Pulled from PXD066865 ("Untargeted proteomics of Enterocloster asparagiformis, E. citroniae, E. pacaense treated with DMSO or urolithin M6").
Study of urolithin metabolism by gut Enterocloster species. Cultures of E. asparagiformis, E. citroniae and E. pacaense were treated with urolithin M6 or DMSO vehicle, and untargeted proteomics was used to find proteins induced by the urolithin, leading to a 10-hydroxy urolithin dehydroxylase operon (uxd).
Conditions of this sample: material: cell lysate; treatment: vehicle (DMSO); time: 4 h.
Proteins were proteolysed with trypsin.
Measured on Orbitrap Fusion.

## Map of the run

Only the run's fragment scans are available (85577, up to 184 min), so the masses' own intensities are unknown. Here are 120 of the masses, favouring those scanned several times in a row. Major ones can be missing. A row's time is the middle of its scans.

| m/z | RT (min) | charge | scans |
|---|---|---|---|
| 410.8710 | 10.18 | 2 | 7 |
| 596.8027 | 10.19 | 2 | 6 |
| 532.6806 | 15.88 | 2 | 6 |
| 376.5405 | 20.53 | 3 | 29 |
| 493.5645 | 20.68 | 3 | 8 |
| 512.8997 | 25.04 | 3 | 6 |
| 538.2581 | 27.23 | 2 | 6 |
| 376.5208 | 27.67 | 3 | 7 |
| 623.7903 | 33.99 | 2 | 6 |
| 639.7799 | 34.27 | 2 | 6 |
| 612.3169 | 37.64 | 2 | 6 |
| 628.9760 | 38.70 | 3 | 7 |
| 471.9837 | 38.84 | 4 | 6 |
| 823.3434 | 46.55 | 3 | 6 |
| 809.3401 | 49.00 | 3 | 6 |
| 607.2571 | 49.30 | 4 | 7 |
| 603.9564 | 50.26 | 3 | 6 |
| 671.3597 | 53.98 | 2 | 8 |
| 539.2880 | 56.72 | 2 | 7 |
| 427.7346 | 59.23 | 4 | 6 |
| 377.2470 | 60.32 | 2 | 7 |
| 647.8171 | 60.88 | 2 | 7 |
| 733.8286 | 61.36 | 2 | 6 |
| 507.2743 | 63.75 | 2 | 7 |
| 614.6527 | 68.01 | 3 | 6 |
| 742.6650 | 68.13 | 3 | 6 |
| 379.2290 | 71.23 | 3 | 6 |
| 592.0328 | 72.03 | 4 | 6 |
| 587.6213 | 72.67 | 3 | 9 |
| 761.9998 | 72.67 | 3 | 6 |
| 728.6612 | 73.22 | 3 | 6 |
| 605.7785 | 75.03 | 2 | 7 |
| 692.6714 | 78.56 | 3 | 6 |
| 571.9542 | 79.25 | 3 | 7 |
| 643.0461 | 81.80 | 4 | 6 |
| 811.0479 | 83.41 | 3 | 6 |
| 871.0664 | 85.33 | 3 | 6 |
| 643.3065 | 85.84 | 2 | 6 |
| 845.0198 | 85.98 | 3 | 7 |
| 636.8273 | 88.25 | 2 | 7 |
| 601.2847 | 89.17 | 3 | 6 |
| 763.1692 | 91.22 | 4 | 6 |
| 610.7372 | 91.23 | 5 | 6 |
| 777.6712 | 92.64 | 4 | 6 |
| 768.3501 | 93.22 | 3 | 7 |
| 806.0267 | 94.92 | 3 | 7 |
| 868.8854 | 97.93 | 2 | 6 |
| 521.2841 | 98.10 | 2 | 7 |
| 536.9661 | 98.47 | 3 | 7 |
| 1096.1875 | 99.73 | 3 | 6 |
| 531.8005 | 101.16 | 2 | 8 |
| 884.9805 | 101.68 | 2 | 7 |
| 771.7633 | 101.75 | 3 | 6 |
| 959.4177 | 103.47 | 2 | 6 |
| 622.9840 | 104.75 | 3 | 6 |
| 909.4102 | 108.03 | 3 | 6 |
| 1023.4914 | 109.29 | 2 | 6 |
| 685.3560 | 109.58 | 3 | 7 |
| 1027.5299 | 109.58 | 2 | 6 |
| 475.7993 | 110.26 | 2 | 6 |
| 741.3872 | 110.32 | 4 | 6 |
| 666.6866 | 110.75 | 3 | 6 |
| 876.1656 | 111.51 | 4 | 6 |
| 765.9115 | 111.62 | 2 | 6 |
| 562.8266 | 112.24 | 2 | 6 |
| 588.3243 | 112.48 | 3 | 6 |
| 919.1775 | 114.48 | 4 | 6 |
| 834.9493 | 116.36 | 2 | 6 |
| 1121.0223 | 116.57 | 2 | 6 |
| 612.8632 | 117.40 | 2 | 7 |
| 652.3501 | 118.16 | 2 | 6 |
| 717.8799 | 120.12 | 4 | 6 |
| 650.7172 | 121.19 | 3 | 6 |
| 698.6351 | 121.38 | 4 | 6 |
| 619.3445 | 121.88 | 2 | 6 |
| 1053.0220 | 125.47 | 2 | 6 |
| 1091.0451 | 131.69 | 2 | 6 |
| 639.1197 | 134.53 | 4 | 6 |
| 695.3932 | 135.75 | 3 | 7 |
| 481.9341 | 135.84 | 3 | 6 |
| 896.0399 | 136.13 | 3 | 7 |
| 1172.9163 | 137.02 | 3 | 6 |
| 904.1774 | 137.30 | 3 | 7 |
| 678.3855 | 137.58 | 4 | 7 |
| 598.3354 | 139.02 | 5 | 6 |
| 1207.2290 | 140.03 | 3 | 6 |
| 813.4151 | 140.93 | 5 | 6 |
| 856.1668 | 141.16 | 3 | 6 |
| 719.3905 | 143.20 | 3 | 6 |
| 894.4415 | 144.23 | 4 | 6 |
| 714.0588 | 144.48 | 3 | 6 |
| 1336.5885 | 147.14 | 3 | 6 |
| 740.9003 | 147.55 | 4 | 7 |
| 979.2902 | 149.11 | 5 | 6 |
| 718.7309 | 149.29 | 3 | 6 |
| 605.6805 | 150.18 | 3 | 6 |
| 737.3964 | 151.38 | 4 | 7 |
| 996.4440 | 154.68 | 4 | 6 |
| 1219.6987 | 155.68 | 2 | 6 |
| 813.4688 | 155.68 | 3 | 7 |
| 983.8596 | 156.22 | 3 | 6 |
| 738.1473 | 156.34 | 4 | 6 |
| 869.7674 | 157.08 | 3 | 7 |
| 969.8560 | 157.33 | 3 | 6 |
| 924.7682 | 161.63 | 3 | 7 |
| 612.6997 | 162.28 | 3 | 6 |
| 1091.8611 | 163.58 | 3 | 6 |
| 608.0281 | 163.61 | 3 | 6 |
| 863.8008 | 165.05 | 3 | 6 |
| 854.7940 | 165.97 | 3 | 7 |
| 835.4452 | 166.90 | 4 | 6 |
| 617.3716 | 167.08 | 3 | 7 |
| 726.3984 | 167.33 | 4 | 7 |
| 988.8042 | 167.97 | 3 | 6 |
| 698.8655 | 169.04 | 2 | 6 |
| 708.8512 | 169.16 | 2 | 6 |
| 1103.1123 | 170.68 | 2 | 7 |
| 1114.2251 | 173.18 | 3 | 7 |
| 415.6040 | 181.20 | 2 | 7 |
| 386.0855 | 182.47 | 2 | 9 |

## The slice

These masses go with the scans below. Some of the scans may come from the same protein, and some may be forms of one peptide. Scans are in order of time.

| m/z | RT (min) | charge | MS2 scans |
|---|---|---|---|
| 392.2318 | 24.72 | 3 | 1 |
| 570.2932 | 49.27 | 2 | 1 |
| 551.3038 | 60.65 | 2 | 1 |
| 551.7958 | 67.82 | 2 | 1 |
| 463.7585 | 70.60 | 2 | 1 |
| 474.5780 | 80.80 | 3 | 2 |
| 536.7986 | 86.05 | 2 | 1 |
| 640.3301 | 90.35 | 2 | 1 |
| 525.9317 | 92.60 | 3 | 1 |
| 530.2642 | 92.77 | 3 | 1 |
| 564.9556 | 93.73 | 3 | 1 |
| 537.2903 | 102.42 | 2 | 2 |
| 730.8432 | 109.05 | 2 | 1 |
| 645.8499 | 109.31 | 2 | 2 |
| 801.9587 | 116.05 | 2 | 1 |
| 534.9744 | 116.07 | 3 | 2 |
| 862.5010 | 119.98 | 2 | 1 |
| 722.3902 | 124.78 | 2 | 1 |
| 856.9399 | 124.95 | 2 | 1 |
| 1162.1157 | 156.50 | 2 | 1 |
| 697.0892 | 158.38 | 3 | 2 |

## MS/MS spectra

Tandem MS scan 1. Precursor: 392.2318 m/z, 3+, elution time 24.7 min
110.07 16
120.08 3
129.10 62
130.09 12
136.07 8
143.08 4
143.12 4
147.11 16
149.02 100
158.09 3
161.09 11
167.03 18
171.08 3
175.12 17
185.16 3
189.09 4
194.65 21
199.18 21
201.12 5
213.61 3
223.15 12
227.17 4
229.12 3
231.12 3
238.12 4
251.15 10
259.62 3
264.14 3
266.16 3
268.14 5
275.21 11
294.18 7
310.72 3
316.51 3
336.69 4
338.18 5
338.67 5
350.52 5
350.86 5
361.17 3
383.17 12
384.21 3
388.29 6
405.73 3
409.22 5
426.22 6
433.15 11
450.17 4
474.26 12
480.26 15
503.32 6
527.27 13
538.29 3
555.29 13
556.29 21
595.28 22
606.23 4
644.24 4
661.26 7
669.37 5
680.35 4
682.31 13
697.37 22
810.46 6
Top candidate: VKHIGITNHR
Probability: 99%
From: Aldo/keto reductase-like oxidoreductase (ABID13_000593, A0ABV2FSS6, Enterocloster citroniae)
Fragment matches:
- 697.37: y6
- 175.12: y1
- 110.07: imm. H
- 527.27: y4
- 474.26: y8²⁺
- 810.46: y7
- 426.22: y3
- 680.35: y6-NH3
- 316.51: y8³⁺
- 158.09: y1-NH3
- 264.14: y4²⁺
- 213.61: y3²⁺
- 405.73: y7²⁺

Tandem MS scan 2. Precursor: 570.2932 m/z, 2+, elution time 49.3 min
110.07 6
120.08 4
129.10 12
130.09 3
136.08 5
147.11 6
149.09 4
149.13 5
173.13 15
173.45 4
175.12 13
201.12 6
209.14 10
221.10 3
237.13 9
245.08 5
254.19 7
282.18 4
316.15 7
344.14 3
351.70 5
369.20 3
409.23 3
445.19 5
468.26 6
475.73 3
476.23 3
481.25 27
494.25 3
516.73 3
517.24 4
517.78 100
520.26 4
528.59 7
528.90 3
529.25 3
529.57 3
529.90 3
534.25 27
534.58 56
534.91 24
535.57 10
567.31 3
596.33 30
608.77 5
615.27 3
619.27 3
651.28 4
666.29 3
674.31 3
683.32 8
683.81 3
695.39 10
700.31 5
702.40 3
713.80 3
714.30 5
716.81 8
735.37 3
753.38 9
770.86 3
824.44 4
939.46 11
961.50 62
Top candidate: SLDEVGAVGHR
Probability: 99%
From: Acetate kinase (ackA, A0A3E2VIU7, Enterocloster citroniae)
Fragment matches:
- 517.78: y10-H2O²⁺
- 596.33: y6
- 173.13: a2
- 175.12: y1
- 939.46: y9
- 695.39: y7
- 753.38: b8-H2O
- 316.15: b3
- 110.07: imm. H
- 201.12: b2
- 445.19: b4
- 824.44: y8
- 369.20: y3
- 344.14: DEV internal

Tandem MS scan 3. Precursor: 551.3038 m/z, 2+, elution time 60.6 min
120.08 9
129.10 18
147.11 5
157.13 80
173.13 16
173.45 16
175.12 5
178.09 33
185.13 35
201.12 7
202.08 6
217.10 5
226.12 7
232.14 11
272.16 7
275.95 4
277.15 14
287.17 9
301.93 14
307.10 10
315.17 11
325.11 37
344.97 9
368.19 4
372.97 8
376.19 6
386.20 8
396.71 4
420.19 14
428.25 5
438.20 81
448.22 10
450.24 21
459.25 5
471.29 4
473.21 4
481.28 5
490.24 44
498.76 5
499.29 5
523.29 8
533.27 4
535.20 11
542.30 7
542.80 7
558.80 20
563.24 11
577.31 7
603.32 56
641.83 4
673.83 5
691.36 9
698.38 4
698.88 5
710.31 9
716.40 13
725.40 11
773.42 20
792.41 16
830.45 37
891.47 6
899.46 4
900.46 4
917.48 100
Top candidate: ALSGGLINNSR
Probability: 99%
From: Aldo/keto reductase-like oxidoreductase (ABID13_000593, A0ABV2FSS6, Enterocloster citroniae)
Fragment matches:
- 917.48: y9
- 157.13: a2
- 603.32: y5
- 490.24: y4
- 830.45: y8
- 185.13: b2
- 450.24: y9-H2O²⁺
- 773.42: y7
- 173.13: LS-CO internal
- 716.40: y6
- 315.17: LSGG internal
- 386.20: b5
- 272.16: b3
- 542.80: prec-H2O²⁺ isotope
- 542.30: prec-H2O²⁺
- 201.12: LS internal
- 202.08: NS internal
- 376.19: y3
- 481.28: b6-H2O
- 459.25: y9²⁺
- 175.12: y1
- 499.29: b6
- 368.19: b5-H2O
- 900.46: y9-NH3
- 473.21: y4-NH3
- 471.29: a6

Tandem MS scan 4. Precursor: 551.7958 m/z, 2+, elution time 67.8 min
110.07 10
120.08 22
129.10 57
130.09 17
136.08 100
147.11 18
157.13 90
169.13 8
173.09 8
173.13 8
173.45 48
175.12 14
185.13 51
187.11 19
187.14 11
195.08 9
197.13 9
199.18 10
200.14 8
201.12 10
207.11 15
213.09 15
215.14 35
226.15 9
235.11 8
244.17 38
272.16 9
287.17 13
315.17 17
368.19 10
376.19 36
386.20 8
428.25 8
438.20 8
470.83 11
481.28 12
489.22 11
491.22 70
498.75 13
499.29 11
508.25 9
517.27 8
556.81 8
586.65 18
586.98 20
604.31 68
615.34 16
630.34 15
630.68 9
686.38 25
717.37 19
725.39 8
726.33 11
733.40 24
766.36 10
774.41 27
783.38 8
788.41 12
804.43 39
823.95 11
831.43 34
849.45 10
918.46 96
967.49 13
Against scan 3, the neutral mass is about 0.98 Da heavier. Shared peaks include that scan's b2, b3, b5, b6, y1 and y3. Moved by the same mass: that scan's y4 to 491.22, y5 to 604.31, y7 to 774.41, y8 to 831.43, y9 to 918.46.
Top candidate: ALSGGLIN[Deamidated]NSR
Probability: 98%
From: Aldo/keto reductase-like oxidoreductase (ABID13_000593, A0ABV2FSS6, Enterocloster citroniae)
Fragment matches:
- 918.46: y9
- 157.13: a2
- 491.22: y4
- 604.31: y5
- 185.13: b2
- 244.17: a3
- 376.19: y3
- 831.43: y8
- 774.41: y7
- 315.17: LSGG internal
- 175.12: y1
- 481.28: b6-H2O
- 499.29: b6
- 201.12: LS internal
- 368.19: b5-H2O
- 272.16: b3
- 386.20: b5
- 173.13: LS-CO internal

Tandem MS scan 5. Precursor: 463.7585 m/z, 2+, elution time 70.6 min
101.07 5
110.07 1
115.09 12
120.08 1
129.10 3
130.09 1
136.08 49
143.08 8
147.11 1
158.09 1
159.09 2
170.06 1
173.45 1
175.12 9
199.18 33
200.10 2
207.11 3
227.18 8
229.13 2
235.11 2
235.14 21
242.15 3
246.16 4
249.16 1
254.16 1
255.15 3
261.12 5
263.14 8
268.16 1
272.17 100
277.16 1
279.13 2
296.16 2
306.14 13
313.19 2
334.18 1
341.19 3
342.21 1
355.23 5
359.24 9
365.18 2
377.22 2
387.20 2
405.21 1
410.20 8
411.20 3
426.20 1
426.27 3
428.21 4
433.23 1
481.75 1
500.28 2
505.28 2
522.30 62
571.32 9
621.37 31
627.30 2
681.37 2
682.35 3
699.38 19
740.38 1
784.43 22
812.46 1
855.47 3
Top candidate: AAYVYLAR
Probability: 99%
From: Aldo/keto reductase-like oxidoreductase (ABID13_000593, A0ABV2FSS6, Enterocloster citroniae)
Fragment matches:
- 522.30: y4
- 136.08: imm. Y
- 621.37: y5
- 784.43: y6
- 235.14: YV-CO internal
- 306.14: b3
- 115.09: a2
- 175.12: y1
- 359.24: y3
- 263.14: YV internal
- 143.08: b2
- 246.16: y2
- 207.11: AY-CO internal
- 855.47: y7
- 377.22: a4
- 505.28: y4-NH3
- 235.11: AY internal
- 229.13: y2-NH3
- 387.20: b4-H2O
- 405.21: b4
- 342.21: y3-NH3
- 334.18: AYV internal
- 426.20: YVY internal
- 249.16: YL-CO internal
- 277.16: YL internal
- 158.09: y1-NH3
Further peaks fit a co-eluting peptide: LIQALDPR, charge 2, m/z 463.28; its peaks: b2 227.18, y2 272.17, b3 355.23, b4 426.27, y4 500.28, y5 571.32, y6 699.38, y7 812.46

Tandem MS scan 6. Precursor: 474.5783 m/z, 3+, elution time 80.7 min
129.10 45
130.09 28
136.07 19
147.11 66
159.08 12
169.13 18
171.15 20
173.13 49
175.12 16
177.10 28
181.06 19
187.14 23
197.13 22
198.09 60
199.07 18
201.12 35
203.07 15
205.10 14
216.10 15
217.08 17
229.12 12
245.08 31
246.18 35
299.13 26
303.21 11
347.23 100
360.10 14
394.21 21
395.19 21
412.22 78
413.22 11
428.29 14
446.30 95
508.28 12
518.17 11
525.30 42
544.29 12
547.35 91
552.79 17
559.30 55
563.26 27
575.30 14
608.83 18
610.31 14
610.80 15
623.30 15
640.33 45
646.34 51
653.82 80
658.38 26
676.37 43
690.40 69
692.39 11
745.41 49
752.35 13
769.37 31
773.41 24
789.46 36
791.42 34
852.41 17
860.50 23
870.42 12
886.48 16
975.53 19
Top candidate: ISDEDAVC[+58.0055]LIRK at M+2
Probability: 90%
From: Aldo/keto reductase-like oxidoreductase (ABID13_000593, A0ABV2FSS6, Enterocloster citroniae)
Fragment matches:
- 653.82: y11²⁺
- 690.40: y5
- 147.11: y1
- 173.13: a2
- 129.10: y1-H2O
- 789.46: y6
- 201.12: b2
- 130.09: y1-NH3
- 860.50: y7
- 975.53: y8
- 552.79: y9²⁺
- 610.80: y10²⁺ isotope
- 610.31: y10²⁺
- 360.10: DED internal
- 544.29: C[+58.0055]LIR internal
- 303.21: y2

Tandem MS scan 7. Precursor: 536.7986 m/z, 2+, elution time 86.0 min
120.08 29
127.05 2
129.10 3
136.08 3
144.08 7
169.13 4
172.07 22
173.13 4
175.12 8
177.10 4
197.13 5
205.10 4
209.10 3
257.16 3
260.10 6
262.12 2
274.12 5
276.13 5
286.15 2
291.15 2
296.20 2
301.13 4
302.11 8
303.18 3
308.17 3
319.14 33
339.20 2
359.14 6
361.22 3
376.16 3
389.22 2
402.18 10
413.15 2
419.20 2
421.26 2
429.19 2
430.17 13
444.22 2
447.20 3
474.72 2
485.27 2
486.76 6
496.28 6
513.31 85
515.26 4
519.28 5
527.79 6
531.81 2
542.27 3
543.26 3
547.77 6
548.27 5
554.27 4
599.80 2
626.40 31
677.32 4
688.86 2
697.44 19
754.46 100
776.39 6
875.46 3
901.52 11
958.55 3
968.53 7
Top candidate: NGFGALPIQR
Probability: 99%
From: Aldo/keto reductase-like oxidoreductase (ABID13_000593, A0ABV2FSS6, Enterocloster citroniae)
Fragment matches:
- 754.46: y7
- 513.31: y4
- 319.14: b3
- 626.40: y5
- 120.08: imm. F
- 172.07: b2
- 697.44: y6
- 430.17: b5-NH3
- 901.52: y8
- 302.11: b3-NH3
- 175.12: y1
- 144.08: a2
- 359.14: b4-NH3
- 527.79: prec-H2O²⁺
- 276.13: FGA internal
- 301.13: b3-H2O
- 205.10: GF internal
- 177.10: GF-CO internal
- 543.26: b6-NH3
- 447.20: b5
- 542.27: b6-H2O
- 303.18: y2
- 376.16: b4
- 958.55: y9
- 262.12: GFG internal
- 339.20: PIQ internal
- 291.15: a3
- 286.15: y2-NH3
- 389.22: FGAL internal
- 419.20: a5
- 429.19: b5-H2O

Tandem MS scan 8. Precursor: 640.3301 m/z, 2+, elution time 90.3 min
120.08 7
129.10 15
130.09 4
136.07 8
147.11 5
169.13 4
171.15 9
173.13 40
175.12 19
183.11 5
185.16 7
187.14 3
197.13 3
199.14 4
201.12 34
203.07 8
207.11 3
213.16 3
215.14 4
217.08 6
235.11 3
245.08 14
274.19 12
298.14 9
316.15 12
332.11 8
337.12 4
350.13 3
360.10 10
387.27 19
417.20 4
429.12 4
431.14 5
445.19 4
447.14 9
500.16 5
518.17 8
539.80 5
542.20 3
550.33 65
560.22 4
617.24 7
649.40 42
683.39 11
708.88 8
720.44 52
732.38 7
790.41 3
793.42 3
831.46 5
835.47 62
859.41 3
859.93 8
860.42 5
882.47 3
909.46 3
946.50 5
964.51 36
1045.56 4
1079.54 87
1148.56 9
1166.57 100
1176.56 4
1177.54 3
Top candidate: ISDEDAVYLVR
Probability: 99%
From: a variant or close relative of Aldo/keto reductase-like oxidoreductase (ABID13_000593, A0ABV2FSS6, Enterocloster citroniae)
Fragment matches:
- 1166.57: y10
- 1079.54: y9
- 550.33: y4
- 835.47: y7
- 720.44: y6
- 649.40: y5
- 173.13: a2
- 964.51: y8
- 201.12: b2
- 175.12: y1
- 387.27: y3
- 245.08: DE internal
- 274.19: y2
- 316.15: b3
- 360.10: DED internal
- 298.14: b3-H2O
- 1148.56: y10-H2O
- 447.14: SDED internal
- 203.07: SD internal
- 136.07: imm. Y
- 332.11: SDE internal
- 185.16: LV-CO internal
- 217.08: DE-CO internal
- 431.14: DEDA internal
- 946.50: y8-H2O
- 183.11: b2-H2O
- 445.19: b4
- 560.22: b5
- 417.20: a4
- 213.16: LV internal

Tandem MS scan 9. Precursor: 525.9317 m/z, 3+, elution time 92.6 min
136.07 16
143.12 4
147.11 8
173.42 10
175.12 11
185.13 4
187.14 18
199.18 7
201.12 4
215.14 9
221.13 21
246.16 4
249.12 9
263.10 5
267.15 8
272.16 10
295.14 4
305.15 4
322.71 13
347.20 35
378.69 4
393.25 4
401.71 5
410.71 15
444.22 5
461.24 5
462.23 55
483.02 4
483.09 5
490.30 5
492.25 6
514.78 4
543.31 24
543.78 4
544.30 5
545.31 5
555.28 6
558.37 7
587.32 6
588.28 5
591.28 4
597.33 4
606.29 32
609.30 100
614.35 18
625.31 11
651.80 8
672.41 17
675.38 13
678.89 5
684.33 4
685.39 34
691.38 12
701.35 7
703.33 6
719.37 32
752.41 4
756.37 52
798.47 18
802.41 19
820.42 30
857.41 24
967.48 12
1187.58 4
Top candidate: KAYEGGITFFDTAR
Probability: 99%
From: a variant or close relative of Aldo/keto reductase-like oxidoreductase (ABID13_000593, A0ABV2FSS6, Enterocloster citroniae)
Fragment matches:
- 609.30: y5
- 462.23: y4
- 756.37: y6
- 347.20: y3
- 719.37: b7
- 606.29: b6
- 820.42: b8
- 857.41: y7
- 221.13: TF-CO internal
- 802.41: b8-H2O
- 187.14: IT-CO internal
- 136.07: imm. Y
- 410.71: b8²⁺
- 967.48: b9
- 691.38: a7
- 175.12: y1
- 272.16: GIT internal
- 215.14: IT internal
- 249.12: TF internal
- 267.15: FF-CO internal
- 701.35: b7-H2O
- 492.25: b4
- 401.71: b8-H2O²⁺
- 263.10: FD internal
- 588.28: b6-H2O
- 444.22: y4-H2O
- 305.15: y5²⁺
- 295.14: FF internal
- 246.16: y2
- 591.28: y5-H2O
- 378.69: y6²⁺

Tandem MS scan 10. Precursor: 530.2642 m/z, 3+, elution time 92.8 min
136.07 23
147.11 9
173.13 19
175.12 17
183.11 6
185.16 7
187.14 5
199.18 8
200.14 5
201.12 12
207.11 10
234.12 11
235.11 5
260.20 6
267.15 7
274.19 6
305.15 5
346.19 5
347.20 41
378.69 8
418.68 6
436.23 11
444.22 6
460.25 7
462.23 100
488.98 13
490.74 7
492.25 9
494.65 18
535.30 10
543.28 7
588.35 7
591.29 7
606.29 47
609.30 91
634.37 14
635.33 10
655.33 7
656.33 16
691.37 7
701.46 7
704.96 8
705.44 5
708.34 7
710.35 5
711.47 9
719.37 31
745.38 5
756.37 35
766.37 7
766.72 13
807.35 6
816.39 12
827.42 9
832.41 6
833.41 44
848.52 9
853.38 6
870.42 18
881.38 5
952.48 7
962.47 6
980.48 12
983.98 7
Top candidate: KAYEGGINFFDTAR
Probability: 99%
From: Aldo/keto reductase-like oxidoreductase (ABID13_000593, A0ABV2FSS6, Enterocloster citroniae)
Fragment matches:
- 462.23: y4
- 609.30: y5
- 606.29: b6
- 833.41: b8
- 347.20: y3
- 756.37: y6
- 719.37: b7
- 136.07: imm. Y
- 870.42: y7
- 175.12: y1
- 816.39: b8-NH3
- 980.48: b9
- 207.11: AY-CO internal
- 492.25: b4
- 378.69: y6²⁺
- 591.29: y5-H2O
- 691.37: a7
- 952.48: a9
- 490.74: b9²⁺
- 444.22: y4-H2O
- 853.38: y7-NH3
- 962.47: b9-H2O
- 183.11: b2-NH3
- 235.11: AY internal
- 305.15: y5²⁺
- 200.14: b2

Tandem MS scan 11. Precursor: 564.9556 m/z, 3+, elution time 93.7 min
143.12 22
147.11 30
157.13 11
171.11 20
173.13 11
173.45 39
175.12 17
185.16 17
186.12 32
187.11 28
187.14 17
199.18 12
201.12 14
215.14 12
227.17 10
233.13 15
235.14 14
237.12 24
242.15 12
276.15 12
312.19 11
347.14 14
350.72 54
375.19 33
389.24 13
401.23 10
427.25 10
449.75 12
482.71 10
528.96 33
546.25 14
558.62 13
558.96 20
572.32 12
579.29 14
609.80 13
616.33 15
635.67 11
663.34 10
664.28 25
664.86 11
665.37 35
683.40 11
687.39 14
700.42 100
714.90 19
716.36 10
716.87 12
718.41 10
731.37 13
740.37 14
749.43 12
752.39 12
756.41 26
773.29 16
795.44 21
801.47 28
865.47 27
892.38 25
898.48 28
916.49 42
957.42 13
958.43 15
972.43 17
Top candidate: GKC[+58.0055]PYGLDTPTLLEK
Probability: 90%
From: Aldo/keto reductase-like oxidoreductase (ABID13_000593, A0ABV2FSS6, Enterocloster citroniae)
Fragment matches:
- 700.42: y6
- 350.72: y6²⁺
- 916.49: y8
- 186.12: b2
- 147.11: y1
- 898.48: y8-H2O
- 801.47: y7
- 892.38: b8
- 664.28: b6
- 616.33: y11-H2O²⁺
- 347.14: b3
- 546.25: PYGLD internal
- 389.24: y3
- 276.15: y2
- 449.75: y8-H2O²⁺
- 683.40: y6-NH3
- 664.86: y12-H2O²⁺
- 312.19: PTL internal
- 401.23: y7²⁺

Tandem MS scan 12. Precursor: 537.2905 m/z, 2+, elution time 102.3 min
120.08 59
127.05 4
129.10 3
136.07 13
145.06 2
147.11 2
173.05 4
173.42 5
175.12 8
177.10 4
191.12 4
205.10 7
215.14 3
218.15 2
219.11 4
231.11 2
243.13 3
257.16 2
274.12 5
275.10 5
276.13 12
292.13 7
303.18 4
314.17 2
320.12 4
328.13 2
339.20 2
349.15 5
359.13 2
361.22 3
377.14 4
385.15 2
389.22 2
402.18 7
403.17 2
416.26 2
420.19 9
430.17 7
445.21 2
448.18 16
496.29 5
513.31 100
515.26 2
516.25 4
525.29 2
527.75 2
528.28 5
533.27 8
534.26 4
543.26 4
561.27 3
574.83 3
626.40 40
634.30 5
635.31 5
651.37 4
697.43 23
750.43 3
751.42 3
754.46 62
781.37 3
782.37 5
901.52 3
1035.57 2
Compared with scan 7, the neutral mass is about 0.98 Da heavier. Shared peaks include that scan's y1, y2, y4, y5, y6, y7 and y8. Moved by the same mass: that scan's b2 to 173.05, b3 to 320.12, b4 to 377.14, b5 to 448.18.
Top candidate: N[Deamidated]GFGALPIQR
Probability: 99%
From: Aldo/keto reductase-like oxidoreductase (ABID13_000593, A0ABV2FSS6, Enterocloster citroniae)
Fragment matches:
- 513.31: y4
- 754.46: y7
- 120.08: imm. F
- 626.40: y5
- 697.43: y6
- 448.18: b5
- 276.13: FGA internal
- 420.19: a5
- 533.27: a6
- 175.12: y1
- 292.13: a3
- 205.10: GF internal
- 430.17: b5-H2O
- 528.28: prec-H2O²⁺
- 349.15: a4
- 496.29: y4-NH3
- 543.26: b6-H2O
- 173.05: b2
- 377.14: b4
- 320.12: b3
- 177.10: GF-CO internal
- 303.18: y2
- 901.52: y8
- 561.27: b6
- 145.06: a2
- 416.26: y3
- 389.22: FGAL internal
- 359.13: b4-H2O
- 339.20: PIQ internal

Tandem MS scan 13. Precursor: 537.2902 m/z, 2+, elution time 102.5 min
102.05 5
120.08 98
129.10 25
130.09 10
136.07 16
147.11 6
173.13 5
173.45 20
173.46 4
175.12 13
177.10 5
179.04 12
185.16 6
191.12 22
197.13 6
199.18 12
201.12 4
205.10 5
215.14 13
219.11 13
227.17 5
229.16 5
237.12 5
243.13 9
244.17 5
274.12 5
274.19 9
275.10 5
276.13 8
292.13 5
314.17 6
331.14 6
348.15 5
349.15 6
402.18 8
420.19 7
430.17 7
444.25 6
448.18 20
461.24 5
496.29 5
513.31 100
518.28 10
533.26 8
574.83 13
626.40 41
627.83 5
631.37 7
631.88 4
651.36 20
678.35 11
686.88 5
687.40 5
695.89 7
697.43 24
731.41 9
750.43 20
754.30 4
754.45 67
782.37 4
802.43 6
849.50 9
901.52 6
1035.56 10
The same precursor as scan 12 and at about the same time. Recurring here: that scan's b5, y1, y4, y5, y6, y7 and y8.
Top candidate: N[Deamidated]GFGALPIQR
Probability: 98%
From: Aldo/keto reductase-like oxidoreductase (ABID13_000593, A0ABV2FSS6, Enterocloster citroniae)
Fragment matches:
- 513.31: y4
- 120.08: imm. F
- 754.45: y7
- 626.40: y5
- 697.43: y6
- 448.18: b5
- 175.12: y1
- 276.13: FGA internal
- 420.19: a5
- 430.17: b5-H2O
- 901.52: y8
- 205.10: GF internal
- 496.29: y4-NH3
- 177.10: GF-CO internal
- 292.13: a3

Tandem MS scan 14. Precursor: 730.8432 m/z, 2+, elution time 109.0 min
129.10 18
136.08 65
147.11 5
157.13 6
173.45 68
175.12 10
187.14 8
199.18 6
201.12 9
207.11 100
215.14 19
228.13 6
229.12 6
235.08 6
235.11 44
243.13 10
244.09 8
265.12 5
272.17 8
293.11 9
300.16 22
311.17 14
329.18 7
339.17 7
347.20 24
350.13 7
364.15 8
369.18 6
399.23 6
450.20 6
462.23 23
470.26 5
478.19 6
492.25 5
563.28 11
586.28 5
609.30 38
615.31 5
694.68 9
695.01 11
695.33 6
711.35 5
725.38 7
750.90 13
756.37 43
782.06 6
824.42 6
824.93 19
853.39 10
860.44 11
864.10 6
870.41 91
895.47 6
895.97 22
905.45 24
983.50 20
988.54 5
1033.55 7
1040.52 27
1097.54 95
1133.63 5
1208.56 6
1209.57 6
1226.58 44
Against scan 10, the neutral mass is about 128.10 Da lighter. The peaks in common include that scan's y1, y3, y4, y5, y6 and y7. Moved by the same mass: scan 10's b4 to 364.15 (b3 here), b6 to 478.19 (b5 here).
Top candidate: AYEGGINFFDTAR
Probability: 99%
From: Aldo/keto reductase-like oxidoreductase (ABID13_000593, A0ABV2FSS6, Enterocloster citroniae)
Fragment matches:
- 207.11: a2
- 1097.54: y10
- 870.41: y7
- 136.08: imm. Y
- 235.11: b2
- 1226.58: y11
- 756.37: y6
- 609.30: y5
- 1040.52: y9
- 347.20: y3
- 462.23: y4
- 983.50: y8
- 853.39: y7-NH3
- 175.12: y1
- 293.11: YE internal
- 364.15: b3
- 244.09: EGG internal
- 350.13: YEG internal
- 1209.57: y11-NH3
- 1208.56: y11-H2O
- 228.13: IN internal
- 695.33: y12²⁺
- 478.19: b5
- 492.25: y8²⁺
- 265.12: YE-CO internal

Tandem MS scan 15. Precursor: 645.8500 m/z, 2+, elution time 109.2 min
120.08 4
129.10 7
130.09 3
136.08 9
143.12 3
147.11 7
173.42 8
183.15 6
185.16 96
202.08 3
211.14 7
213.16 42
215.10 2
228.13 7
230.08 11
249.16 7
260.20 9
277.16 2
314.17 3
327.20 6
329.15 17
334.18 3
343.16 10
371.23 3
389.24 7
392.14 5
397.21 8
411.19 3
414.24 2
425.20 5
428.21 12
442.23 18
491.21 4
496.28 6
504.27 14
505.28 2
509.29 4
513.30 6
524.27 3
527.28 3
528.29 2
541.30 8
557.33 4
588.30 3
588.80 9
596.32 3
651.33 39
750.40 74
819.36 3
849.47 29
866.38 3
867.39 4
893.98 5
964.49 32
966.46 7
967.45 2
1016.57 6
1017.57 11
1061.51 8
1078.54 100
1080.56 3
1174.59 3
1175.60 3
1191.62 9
Top candidate: VLNDVVFDELK
Probability: 99%
From: Global transcriptional regulator CodY (codY, A0A3E2VGE4, Enterocloster citroniae)
Fragment matches:
- 1078.54: y9
- 185.16: a2
- 750.40: y6
- 213.16: b2
- 651.33: y5
- 964.49: y8
- 849.47: y7
- 442.23: b4
- 329.15: NDV internal
- 504.27: y4
- 428.21: NDVV internal
- 230.08: ND internal
- 343.16: LND internal
- 1191.62: y10
- 260.20: y2
- 1061.51: y9-NH3
- 541.30: b5
- 228.13: LN internal
- 129.10: y1-H2O
- 389.24: y3
- 147.11: y1
- 327.20: b3
- 513.30: a5
- 392.14: FDE internal
- 425.20: b4-NH3
- 120.08: imm. F
- 491.21: VFDE internal
- 314.17: DVV internal
- 371.23: y3-H2O
- 1175.60: y10-NH3 isotope
- 524.27: b5-NH3
- 202.08: ND-CO internal
- 1174.59: y10-NH3
- 596.32: y10²⁺
- 130.09: y1-NH3
- 414.24: a4
- 215.10: DV internal

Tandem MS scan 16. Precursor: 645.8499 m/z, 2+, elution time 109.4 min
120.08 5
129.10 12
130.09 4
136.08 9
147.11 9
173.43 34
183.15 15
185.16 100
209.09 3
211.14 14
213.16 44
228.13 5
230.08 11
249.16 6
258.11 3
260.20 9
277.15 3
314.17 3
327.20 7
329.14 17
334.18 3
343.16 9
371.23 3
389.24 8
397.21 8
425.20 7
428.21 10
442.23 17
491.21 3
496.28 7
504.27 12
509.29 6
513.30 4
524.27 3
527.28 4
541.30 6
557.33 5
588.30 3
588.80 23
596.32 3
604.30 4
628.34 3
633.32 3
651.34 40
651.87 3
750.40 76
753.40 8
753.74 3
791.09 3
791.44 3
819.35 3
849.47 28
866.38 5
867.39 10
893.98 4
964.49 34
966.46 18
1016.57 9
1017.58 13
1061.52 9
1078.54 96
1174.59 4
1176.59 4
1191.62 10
The same precursor as scan 15 and at about the same time. Recurring here: scan 15's y4, y5, y6, y7, y8, y9, y10 and y10²⁺.
Top candidate: VLNDVVFDELK
Probability: 99%
From: Global transcriptional regulator CodY (codY, A0A3E2VGE4, Enterocloster citroniae)
Fragment matches:
- 185.16: a2
- 1078.54: y9
- 750.40: y6
- 213.16: b2
- 651.34: y5
- 964.49: y8
- 849.47: y7
- 329.14: NDV internal
- 442.23: b4
- 504.27: y4
- 129.10: y1-H2O
- 230.08: ND internal
- 428.21: NDVV internal
- 1191.62: y10
- 1061.52: y9-NH3
- 260.20: y2
- 343.16: LND internal
- 147.11: y1
- 389.24: y3
- 327.20: b3
- 425.20: b4-NH3
- 541.30: b5
- 120.08: imm. F
- 228.13: LN internal
- 513.30: a5
- 1174.59: y10-NH3
- 130.09: y1-NH3
- 491.21: VFDE internal
- 314.17: DVV internal
- 596.32: y10²⁺
- 633.32: y5-H2O
- 524.27: b5-NH3

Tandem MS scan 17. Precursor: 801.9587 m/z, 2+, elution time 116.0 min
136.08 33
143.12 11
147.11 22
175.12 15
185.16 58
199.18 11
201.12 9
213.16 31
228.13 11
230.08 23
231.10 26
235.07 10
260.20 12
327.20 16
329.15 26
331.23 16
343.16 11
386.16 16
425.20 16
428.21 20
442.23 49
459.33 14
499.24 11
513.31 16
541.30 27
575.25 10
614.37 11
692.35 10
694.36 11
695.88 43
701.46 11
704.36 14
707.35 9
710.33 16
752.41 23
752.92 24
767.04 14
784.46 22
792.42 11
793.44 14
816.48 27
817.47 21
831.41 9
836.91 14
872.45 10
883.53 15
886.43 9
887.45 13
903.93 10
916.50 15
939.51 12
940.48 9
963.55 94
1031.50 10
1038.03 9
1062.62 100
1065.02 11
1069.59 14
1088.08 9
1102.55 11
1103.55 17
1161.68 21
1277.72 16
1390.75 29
Against scan 15, this peptide measures about 312.22 Da heavier. Recurring here: that scan's b2, b3, b4, b5, y1 and y2. Shifted by that mass: scan 15's y3 to 701.46 (y6 here), y4 to 816.48 (y7 here), y5 to 963.55 (y8 here), y6 to 1062.62 (y9 here), y7 to 1161.68 (y10 here).
Top candidate: VLNDVVFDELKAIK
Probability: 99%
From: Global transcriptional regulator CodY (codY, A0A3E2VGE4, Enterocloster citroniae)
Fragment matches:
- 1062.62: y9
- 963.55: y8
- 185.16: a2
- 442.23: b4
- 695.88: y12²⁺
- 213.16: b2
- 1390.75: y12
- 816.48: y7
- 541.30: b5
- 329.15: NDV internal
- 752.41: y13²⁺
- 230.08: ND internal
- 147.11: y1
- 1161.68: y10
- 428.21: NDVV internal
- 331.23: y3
- 425.20: b4-NH3
- 327.20: b3
- 459.33: y4
- 793.44: prec-NH3²⁺
- 260.20: y2
- 228.13: LN internal
- 701.46: y6
- 343.16: LND internal
- 1031.50: b9

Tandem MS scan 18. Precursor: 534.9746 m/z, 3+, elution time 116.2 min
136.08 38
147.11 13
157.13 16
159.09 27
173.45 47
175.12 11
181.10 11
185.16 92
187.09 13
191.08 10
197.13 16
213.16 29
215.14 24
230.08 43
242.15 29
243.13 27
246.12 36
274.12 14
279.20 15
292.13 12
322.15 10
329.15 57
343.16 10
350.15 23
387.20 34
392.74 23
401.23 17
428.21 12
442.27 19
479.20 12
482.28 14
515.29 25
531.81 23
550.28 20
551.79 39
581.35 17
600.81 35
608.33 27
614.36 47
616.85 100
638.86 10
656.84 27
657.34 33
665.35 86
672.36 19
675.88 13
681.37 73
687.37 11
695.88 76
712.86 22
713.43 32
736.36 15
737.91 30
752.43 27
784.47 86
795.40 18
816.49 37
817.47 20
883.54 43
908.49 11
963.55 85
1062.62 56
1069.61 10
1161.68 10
The same neutral mass as scan 17, in a different charge state and at about the same time. Recurring here: scan 17's b2, y1, y7, y8, y9, y10, y12²⁺ and y13²⁺.
Top candidate: VLNDVVFDELKAIK
Probability: 99%
From: Global transcriptional regulator CodY (codY, A0A3E2VGE4, Enterocloster citroniae)
Fragment matches:
- 185.16: a2
- 963.55: y8
- 695.88: y12²⁺
- 329.15: NDV internal
- 1062.62: y9
- 816.49: y7
- 213.16: b2
- 752.43: y13²⁺
- 531.81: y9²⁺
- 672.36: b12²⁺
- 581.35: y10²⁺
- 482.28: y8²⁺
- 147.11: y1
- 428.21: NDVV internal
- 687.37: y12-NH3²⁺
- 343.16: LND internal
- 638.86: y11²⁺
- 1161.68: y10

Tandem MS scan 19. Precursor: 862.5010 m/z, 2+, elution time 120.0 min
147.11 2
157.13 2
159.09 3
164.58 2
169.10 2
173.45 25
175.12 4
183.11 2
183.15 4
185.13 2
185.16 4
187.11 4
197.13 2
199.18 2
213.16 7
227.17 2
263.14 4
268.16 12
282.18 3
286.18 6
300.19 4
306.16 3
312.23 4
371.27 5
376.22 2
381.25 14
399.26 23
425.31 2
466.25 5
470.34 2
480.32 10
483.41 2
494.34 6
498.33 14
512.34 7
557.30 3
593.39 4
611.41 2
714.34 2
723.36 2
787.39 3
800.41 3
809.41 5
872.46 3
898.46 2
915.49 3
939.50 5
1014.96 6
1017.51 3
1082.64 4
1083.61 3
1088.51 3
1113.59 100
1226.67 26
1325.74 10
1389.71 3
Top candidate: VSVLVIPTNEELAIAR
Probability: 90%
From: Acetate kinase (ackA, A0A3E2VIU7, Enterocloster citroniae)
Fragment matches:
- 1113.59: y10
- 1226.67: y11
- 399.26: b4
- 381.25: b4-H2O
- 498.33: b5
- 268.16: b3-H2O
- 1325.74: y12
- 480.32: b5-H2O
- 213.16: VL internal
- 286.18: b3
- 371.27: a4
- 312.23: VLV internal
- 300.19: SVL internal
- 185.16: VL-CO internal
- 175.12: y1
- 187.11: b2
- 915.49: y8
- 282.18: SVL-H2O internal
- 557.30: y10²⁺
- 611.41: b6
- 898.46: y8-NH3
- 185.13: LA internal
- 425.31: VLVI internal
- 157.13: LA-CO internal
- 169.10: b2-H2O

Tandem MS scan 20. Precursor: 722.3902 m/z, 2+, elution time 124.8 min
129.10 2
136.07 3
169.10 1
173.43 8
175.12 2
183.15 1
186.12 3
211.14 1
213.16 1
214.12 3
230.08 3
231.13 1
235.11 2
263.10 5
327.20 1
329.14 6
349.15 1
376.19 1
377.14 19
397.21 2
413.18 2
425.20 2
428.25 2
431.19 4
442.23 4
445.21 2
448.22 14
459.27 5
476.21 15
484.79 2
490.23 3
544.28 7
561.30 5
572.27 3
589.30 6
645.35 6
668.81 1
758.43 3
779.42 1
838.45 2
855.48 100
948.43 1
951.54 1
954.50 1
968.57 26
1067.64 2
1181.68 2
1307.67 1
Top candidate: FDNVLPIWGVQR
Probability: 99%
From: Aldo/keto reductase-like oxidoreductase (ABID13_000593, A0ABV2FSS6, Enterocloster citroniae)
Fragment matches:
- 855.48: y7
- 968.57: y8
- 377.14: b3
- 476.21: b4
- 448.22: a4
- 329.14: DNV internal
- 589.30: b5
- 645.35: y5
- 263.10: b2
- 459.27: y4
- 561.30: a5
- 442.23: DNVL internal
- 214.12: NV internal
- 186.12: NV-CO internal
- 758.43: y6
- 572.27: b5-NH3
- 230.08: DN internal
- 838.45: y7-NH3
- 175.12: y1
- 428.25: y7²⁺
- 235.11: a2
- 1067.64: y9
- 484.79: y8²⁺
- 1181.68: y10
- 327.20: NVL internal
- 183.15: LP-CO internal
- 211.14: LP internal
- 349.15: a3
- 951.54: y8-NH3
- 213.16: VL internal

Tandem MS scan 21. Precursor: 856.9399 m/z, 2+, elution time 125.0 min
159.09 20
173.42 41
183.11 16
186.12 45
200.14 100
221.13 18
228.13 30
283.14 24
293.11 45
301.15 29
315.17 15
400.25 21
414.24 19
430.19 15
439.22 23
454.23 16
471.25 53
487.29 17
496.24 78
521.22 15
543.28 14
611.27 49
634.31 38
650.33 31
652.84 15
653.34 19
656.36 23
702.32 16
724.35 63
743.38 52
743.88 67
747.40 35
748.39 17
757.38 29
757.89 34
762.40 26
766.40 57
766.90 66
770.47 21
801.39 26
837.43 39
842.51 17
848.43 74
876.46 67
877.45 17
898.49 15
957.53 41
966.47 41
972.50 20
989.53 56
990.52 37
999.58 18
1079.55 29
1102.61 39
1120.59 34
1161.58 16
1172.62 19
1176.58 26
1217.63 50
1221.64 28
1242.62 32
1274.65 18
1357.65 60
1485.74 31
Top candidate: NLKDYLEILDGKEY
Probability: 99%
From: Aldo/keto reductase-like oxidoreductase (ABID13_000593, A0ABV2FSS6, Enterocloster citroniae)
Fragment matches:
- 200.14: a2
- 496.24: y4
- 848.43: prec-NH3²⁺
- 743.88: y12²⁺ isotope
- 766.90: b13²⁺ isotope
- 724.35: y6
- 1357.65: y11
- 766.40: b13²⁺
- 989.53: b8
- 471.25: b4
- 743.38: y12²⁺
- 1217.63: b10
- 611.27: y5
- 186.12: GK internal
- 293.11: y2-H2O
- 966.47: y8
- 837.43: y7
- 1102.61: b9
- 634.31: b5
- 747.40: b6
- 757.89: b13-NH3²⁺
- 1242.62: y10
- 1485.74: y12
- 228.13: b2
- 301.15: DGK internal
- 1079.55: y9
- 439.22: y3
- 972.50: b8-NH3
- 414.24: LDGK internal
- 1274.65: b11
- 454.23: b4-NH3
- 315.17: GKE internal
- 430.19: DGKE internal
- 521.22: DYLE internal

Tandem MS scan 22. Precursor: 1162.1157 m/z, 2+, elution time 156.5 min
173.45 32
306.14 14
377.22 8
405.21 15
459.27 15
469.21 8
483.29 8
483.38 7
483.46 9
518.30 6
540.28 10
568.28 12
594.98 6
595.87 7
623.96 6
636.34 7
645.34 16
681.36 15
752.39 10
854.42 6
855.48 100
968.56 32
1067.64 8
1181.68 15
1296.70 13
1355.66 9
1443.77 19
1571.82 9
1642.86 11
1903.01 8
Relative to scan 20, the neutral mass is about 879.45 Da heavier. Recurring here: scan 20's y4, y5, y7, y8, y9 and y10. Moved by the same mass: scan 20's b4 to 1355.66 (b12 here).
Top candidate: AAYVYLAQFDNVLPIWGVQR
Probability: 99%
From: a variant or close relative of Aldo/keto reductase-like oxidoreductase (ABID13_000593, A0ABV2FSS6, Enterocloster citroniae)
Fragment matches:
- 855.48: y7
- 968.56: y8
- 1443.77: y12
- 645.34: y5
- 405.21: b4
- 459.27: y4
- 681.36: b6
- 1181.68: y10
- 306.14: b3
- 1296.70: y11
- 568.28: b5
- 1642.86: y14
- 540.28: a5
- 752.39: b7
- 1355.66: b12
- 1571.82: y13
- 1067.64: y9
- 377.22: a4

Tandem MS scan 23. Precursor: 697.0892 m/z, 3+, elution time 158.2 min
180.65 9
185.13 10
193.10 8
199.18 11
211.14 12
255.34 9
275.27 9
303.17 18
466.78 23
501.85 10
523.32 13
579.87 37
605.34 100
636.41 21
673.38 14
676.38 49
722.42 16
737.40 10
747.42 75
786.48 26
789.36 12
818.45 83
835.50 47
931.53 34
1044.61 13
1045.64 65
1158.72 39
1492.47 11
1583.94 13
Top candidate: IIGPNAAVVPLIIAAAPYIGR
Probability: 90%
From: ABC transporter, permease protein (CLOSTASPAR_03654, C0D314, [Clostridium] asparagiforme)
Fragment matches:
- 605.34: y5
- 818.45: y8
- 747.42: y7
- 1045.64: b11
- 676.38: y6
- 835.50: b9
- 1158.72: b12
- 931.53: y9
- 303.17: y5²⁺
- 1044.61: y10
- 211.14: PL internal
- 199.18: a2
- 185.13: IA internal

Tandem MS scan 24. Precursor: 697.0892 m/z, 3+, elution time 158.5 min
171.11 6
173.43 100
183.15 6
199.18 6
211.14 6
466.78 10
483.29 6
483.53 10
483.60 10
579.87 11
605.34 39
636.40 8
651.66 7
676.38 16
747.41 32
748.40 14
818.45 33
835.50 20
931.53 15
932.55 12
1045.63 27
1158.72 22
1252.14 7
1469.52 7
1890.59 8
Same precursor as scan 23 and at about the same time. The peaks in common include scan 23's b9, b11, b12, y5, y6, y7, y8 and y9.
Top candidate: IIGPNAAVVPLIIAAAPYIGR
Probability: 90%
From: ABC transporter, permease protein (CLOSTASPAR_03654, C0D314, [Clostridium] asparagiforme)
Fragment matches:
- 605.34: y5
- 818.45: y8
- 747.41: y7
- 1045.63: b11
- 1158.72: b12
- 835.50: b9
- 676.38: y6
- 931.53: y9
- 932.55: b10
- 171.11: IG internal
- 199.18: a2

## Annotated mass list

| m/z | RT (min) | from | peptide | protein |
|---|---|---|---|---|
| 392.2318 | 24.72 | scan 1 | VKHIGITNHR | Aldo/keto reductase-like oxidoreductase (A0ABV2FSS6) |
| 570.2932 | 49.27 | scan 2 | SLDEVGAVGHR | ackA |
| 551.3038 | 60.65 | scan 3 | ALSGGLINNSR | Aldo/keto reductase-like oxidoreductase (A0ABV2FSS6) |
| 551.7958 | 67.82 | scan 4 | ALSGGLIN[Deamidated]NSR | Aldo/keto reductase-like oxidoreductase (A0ABV2FSS6) |
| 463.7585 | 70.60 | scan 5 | AAYVYLAR | Aldo/keto reductase-like oxidoreductase (A0ABV2FSS6) |
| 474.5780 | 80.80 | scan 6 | ISDEDAVC[+58.0055]LIRK at M+2 | Aldo/keto reductase-like oxidoreductase (A0ABV2FSS6) |
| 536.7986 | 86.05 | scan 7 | NGFGALPIQR | Aldo/keto reductase-like oxidoreductase (A0ABV2FSS6) |
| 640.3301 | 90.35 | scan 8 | ISDEDAVYLVR | a variant or close relative of Aldo/keto reductase-like oxidoreductase (A0ABV2FSS6) |
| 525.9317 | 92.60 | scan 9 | KAYEGGITFFDTAR | a variant or close relative of Aldo/keto reductase-like oxidoreductase (A0ABV2FSS6) |
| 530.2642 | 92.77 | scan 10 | KAYEGGINFFDTAR | Aldo/keto reductase-like oxidoreductase (A0ABV2FSS6) |
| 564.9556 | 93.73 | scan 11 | GKC[+58.0055]PYGLDTPTLLEK | Aldo/keto reductase-like oxidoreductase (A0ABV2FSS6) |
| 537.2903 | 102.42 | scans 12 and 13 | N[Deamidated]GFGALPIQR | Aldo/keto reductase-like oxidoreductase (A0ABV2FSS6) |
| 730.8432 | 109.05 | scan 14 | AYEGGINFFDTAR | Aldo/keto reductase-like oxidoreductase (A0ABV2FSS6) |
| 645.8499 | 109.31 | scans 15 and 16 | VLNDVVFDELK | codY |
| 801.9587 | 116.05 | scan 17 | VLNDVVFDELKAIK | codY |
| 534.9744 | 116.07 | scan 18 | VLNDVVFDELKAIK | codY |
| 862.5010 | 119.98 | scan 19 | VSVLVIPTNEELAIAR | ackA |
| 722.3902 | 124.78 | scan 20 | FDNVLPIWGVQR | Aldo/keto reductase-like oxidoreductase (A0ABV2FSS6) |
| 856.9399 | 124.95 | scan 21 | NLKDYLEILDGKEY | Aldo/keto reductase-like oxidoreductase (A0ABV2FSS6) |
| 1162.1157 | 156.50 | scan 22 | AAYVYLAQFDNVLPIWGVQR | a variant or close relative of Aldo/keto reductase-like oxidoreductase (A0ABV2FSS6) |
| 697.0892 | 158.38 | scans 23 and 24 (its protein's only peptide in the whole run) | IIGPNAAVVPLIIAAAPYIGR | ABC transporter, permease protein (C0D314) (rests on one peptide) |

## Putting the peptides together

- Scans 1, 3, 4, 5, 6, 7, 8, 9, 10, 11, 12, 13, 14, 20, 21 and 22: 13 peptides of Aldo/keto reductase-like oxidoreductase (ABID13_000593, A0ABV2FSS6, Enterocloster citroniae) or of its close relatives.
- Scans 2 and 19: 2 peptides of Acetate kinase (ackA, A0A3E2VIU7, Enterocloster citroniae). These scans cover residues 81-91 and 375-390 of its 400 residues.
- Scans 15, 16, 17 and 18: 2 peptides of Global transcriptional regulator CodY (codY, A0A3E2VGE4, Enterocloster citroniae). These scans cover residues 242-255 of its 262 residues.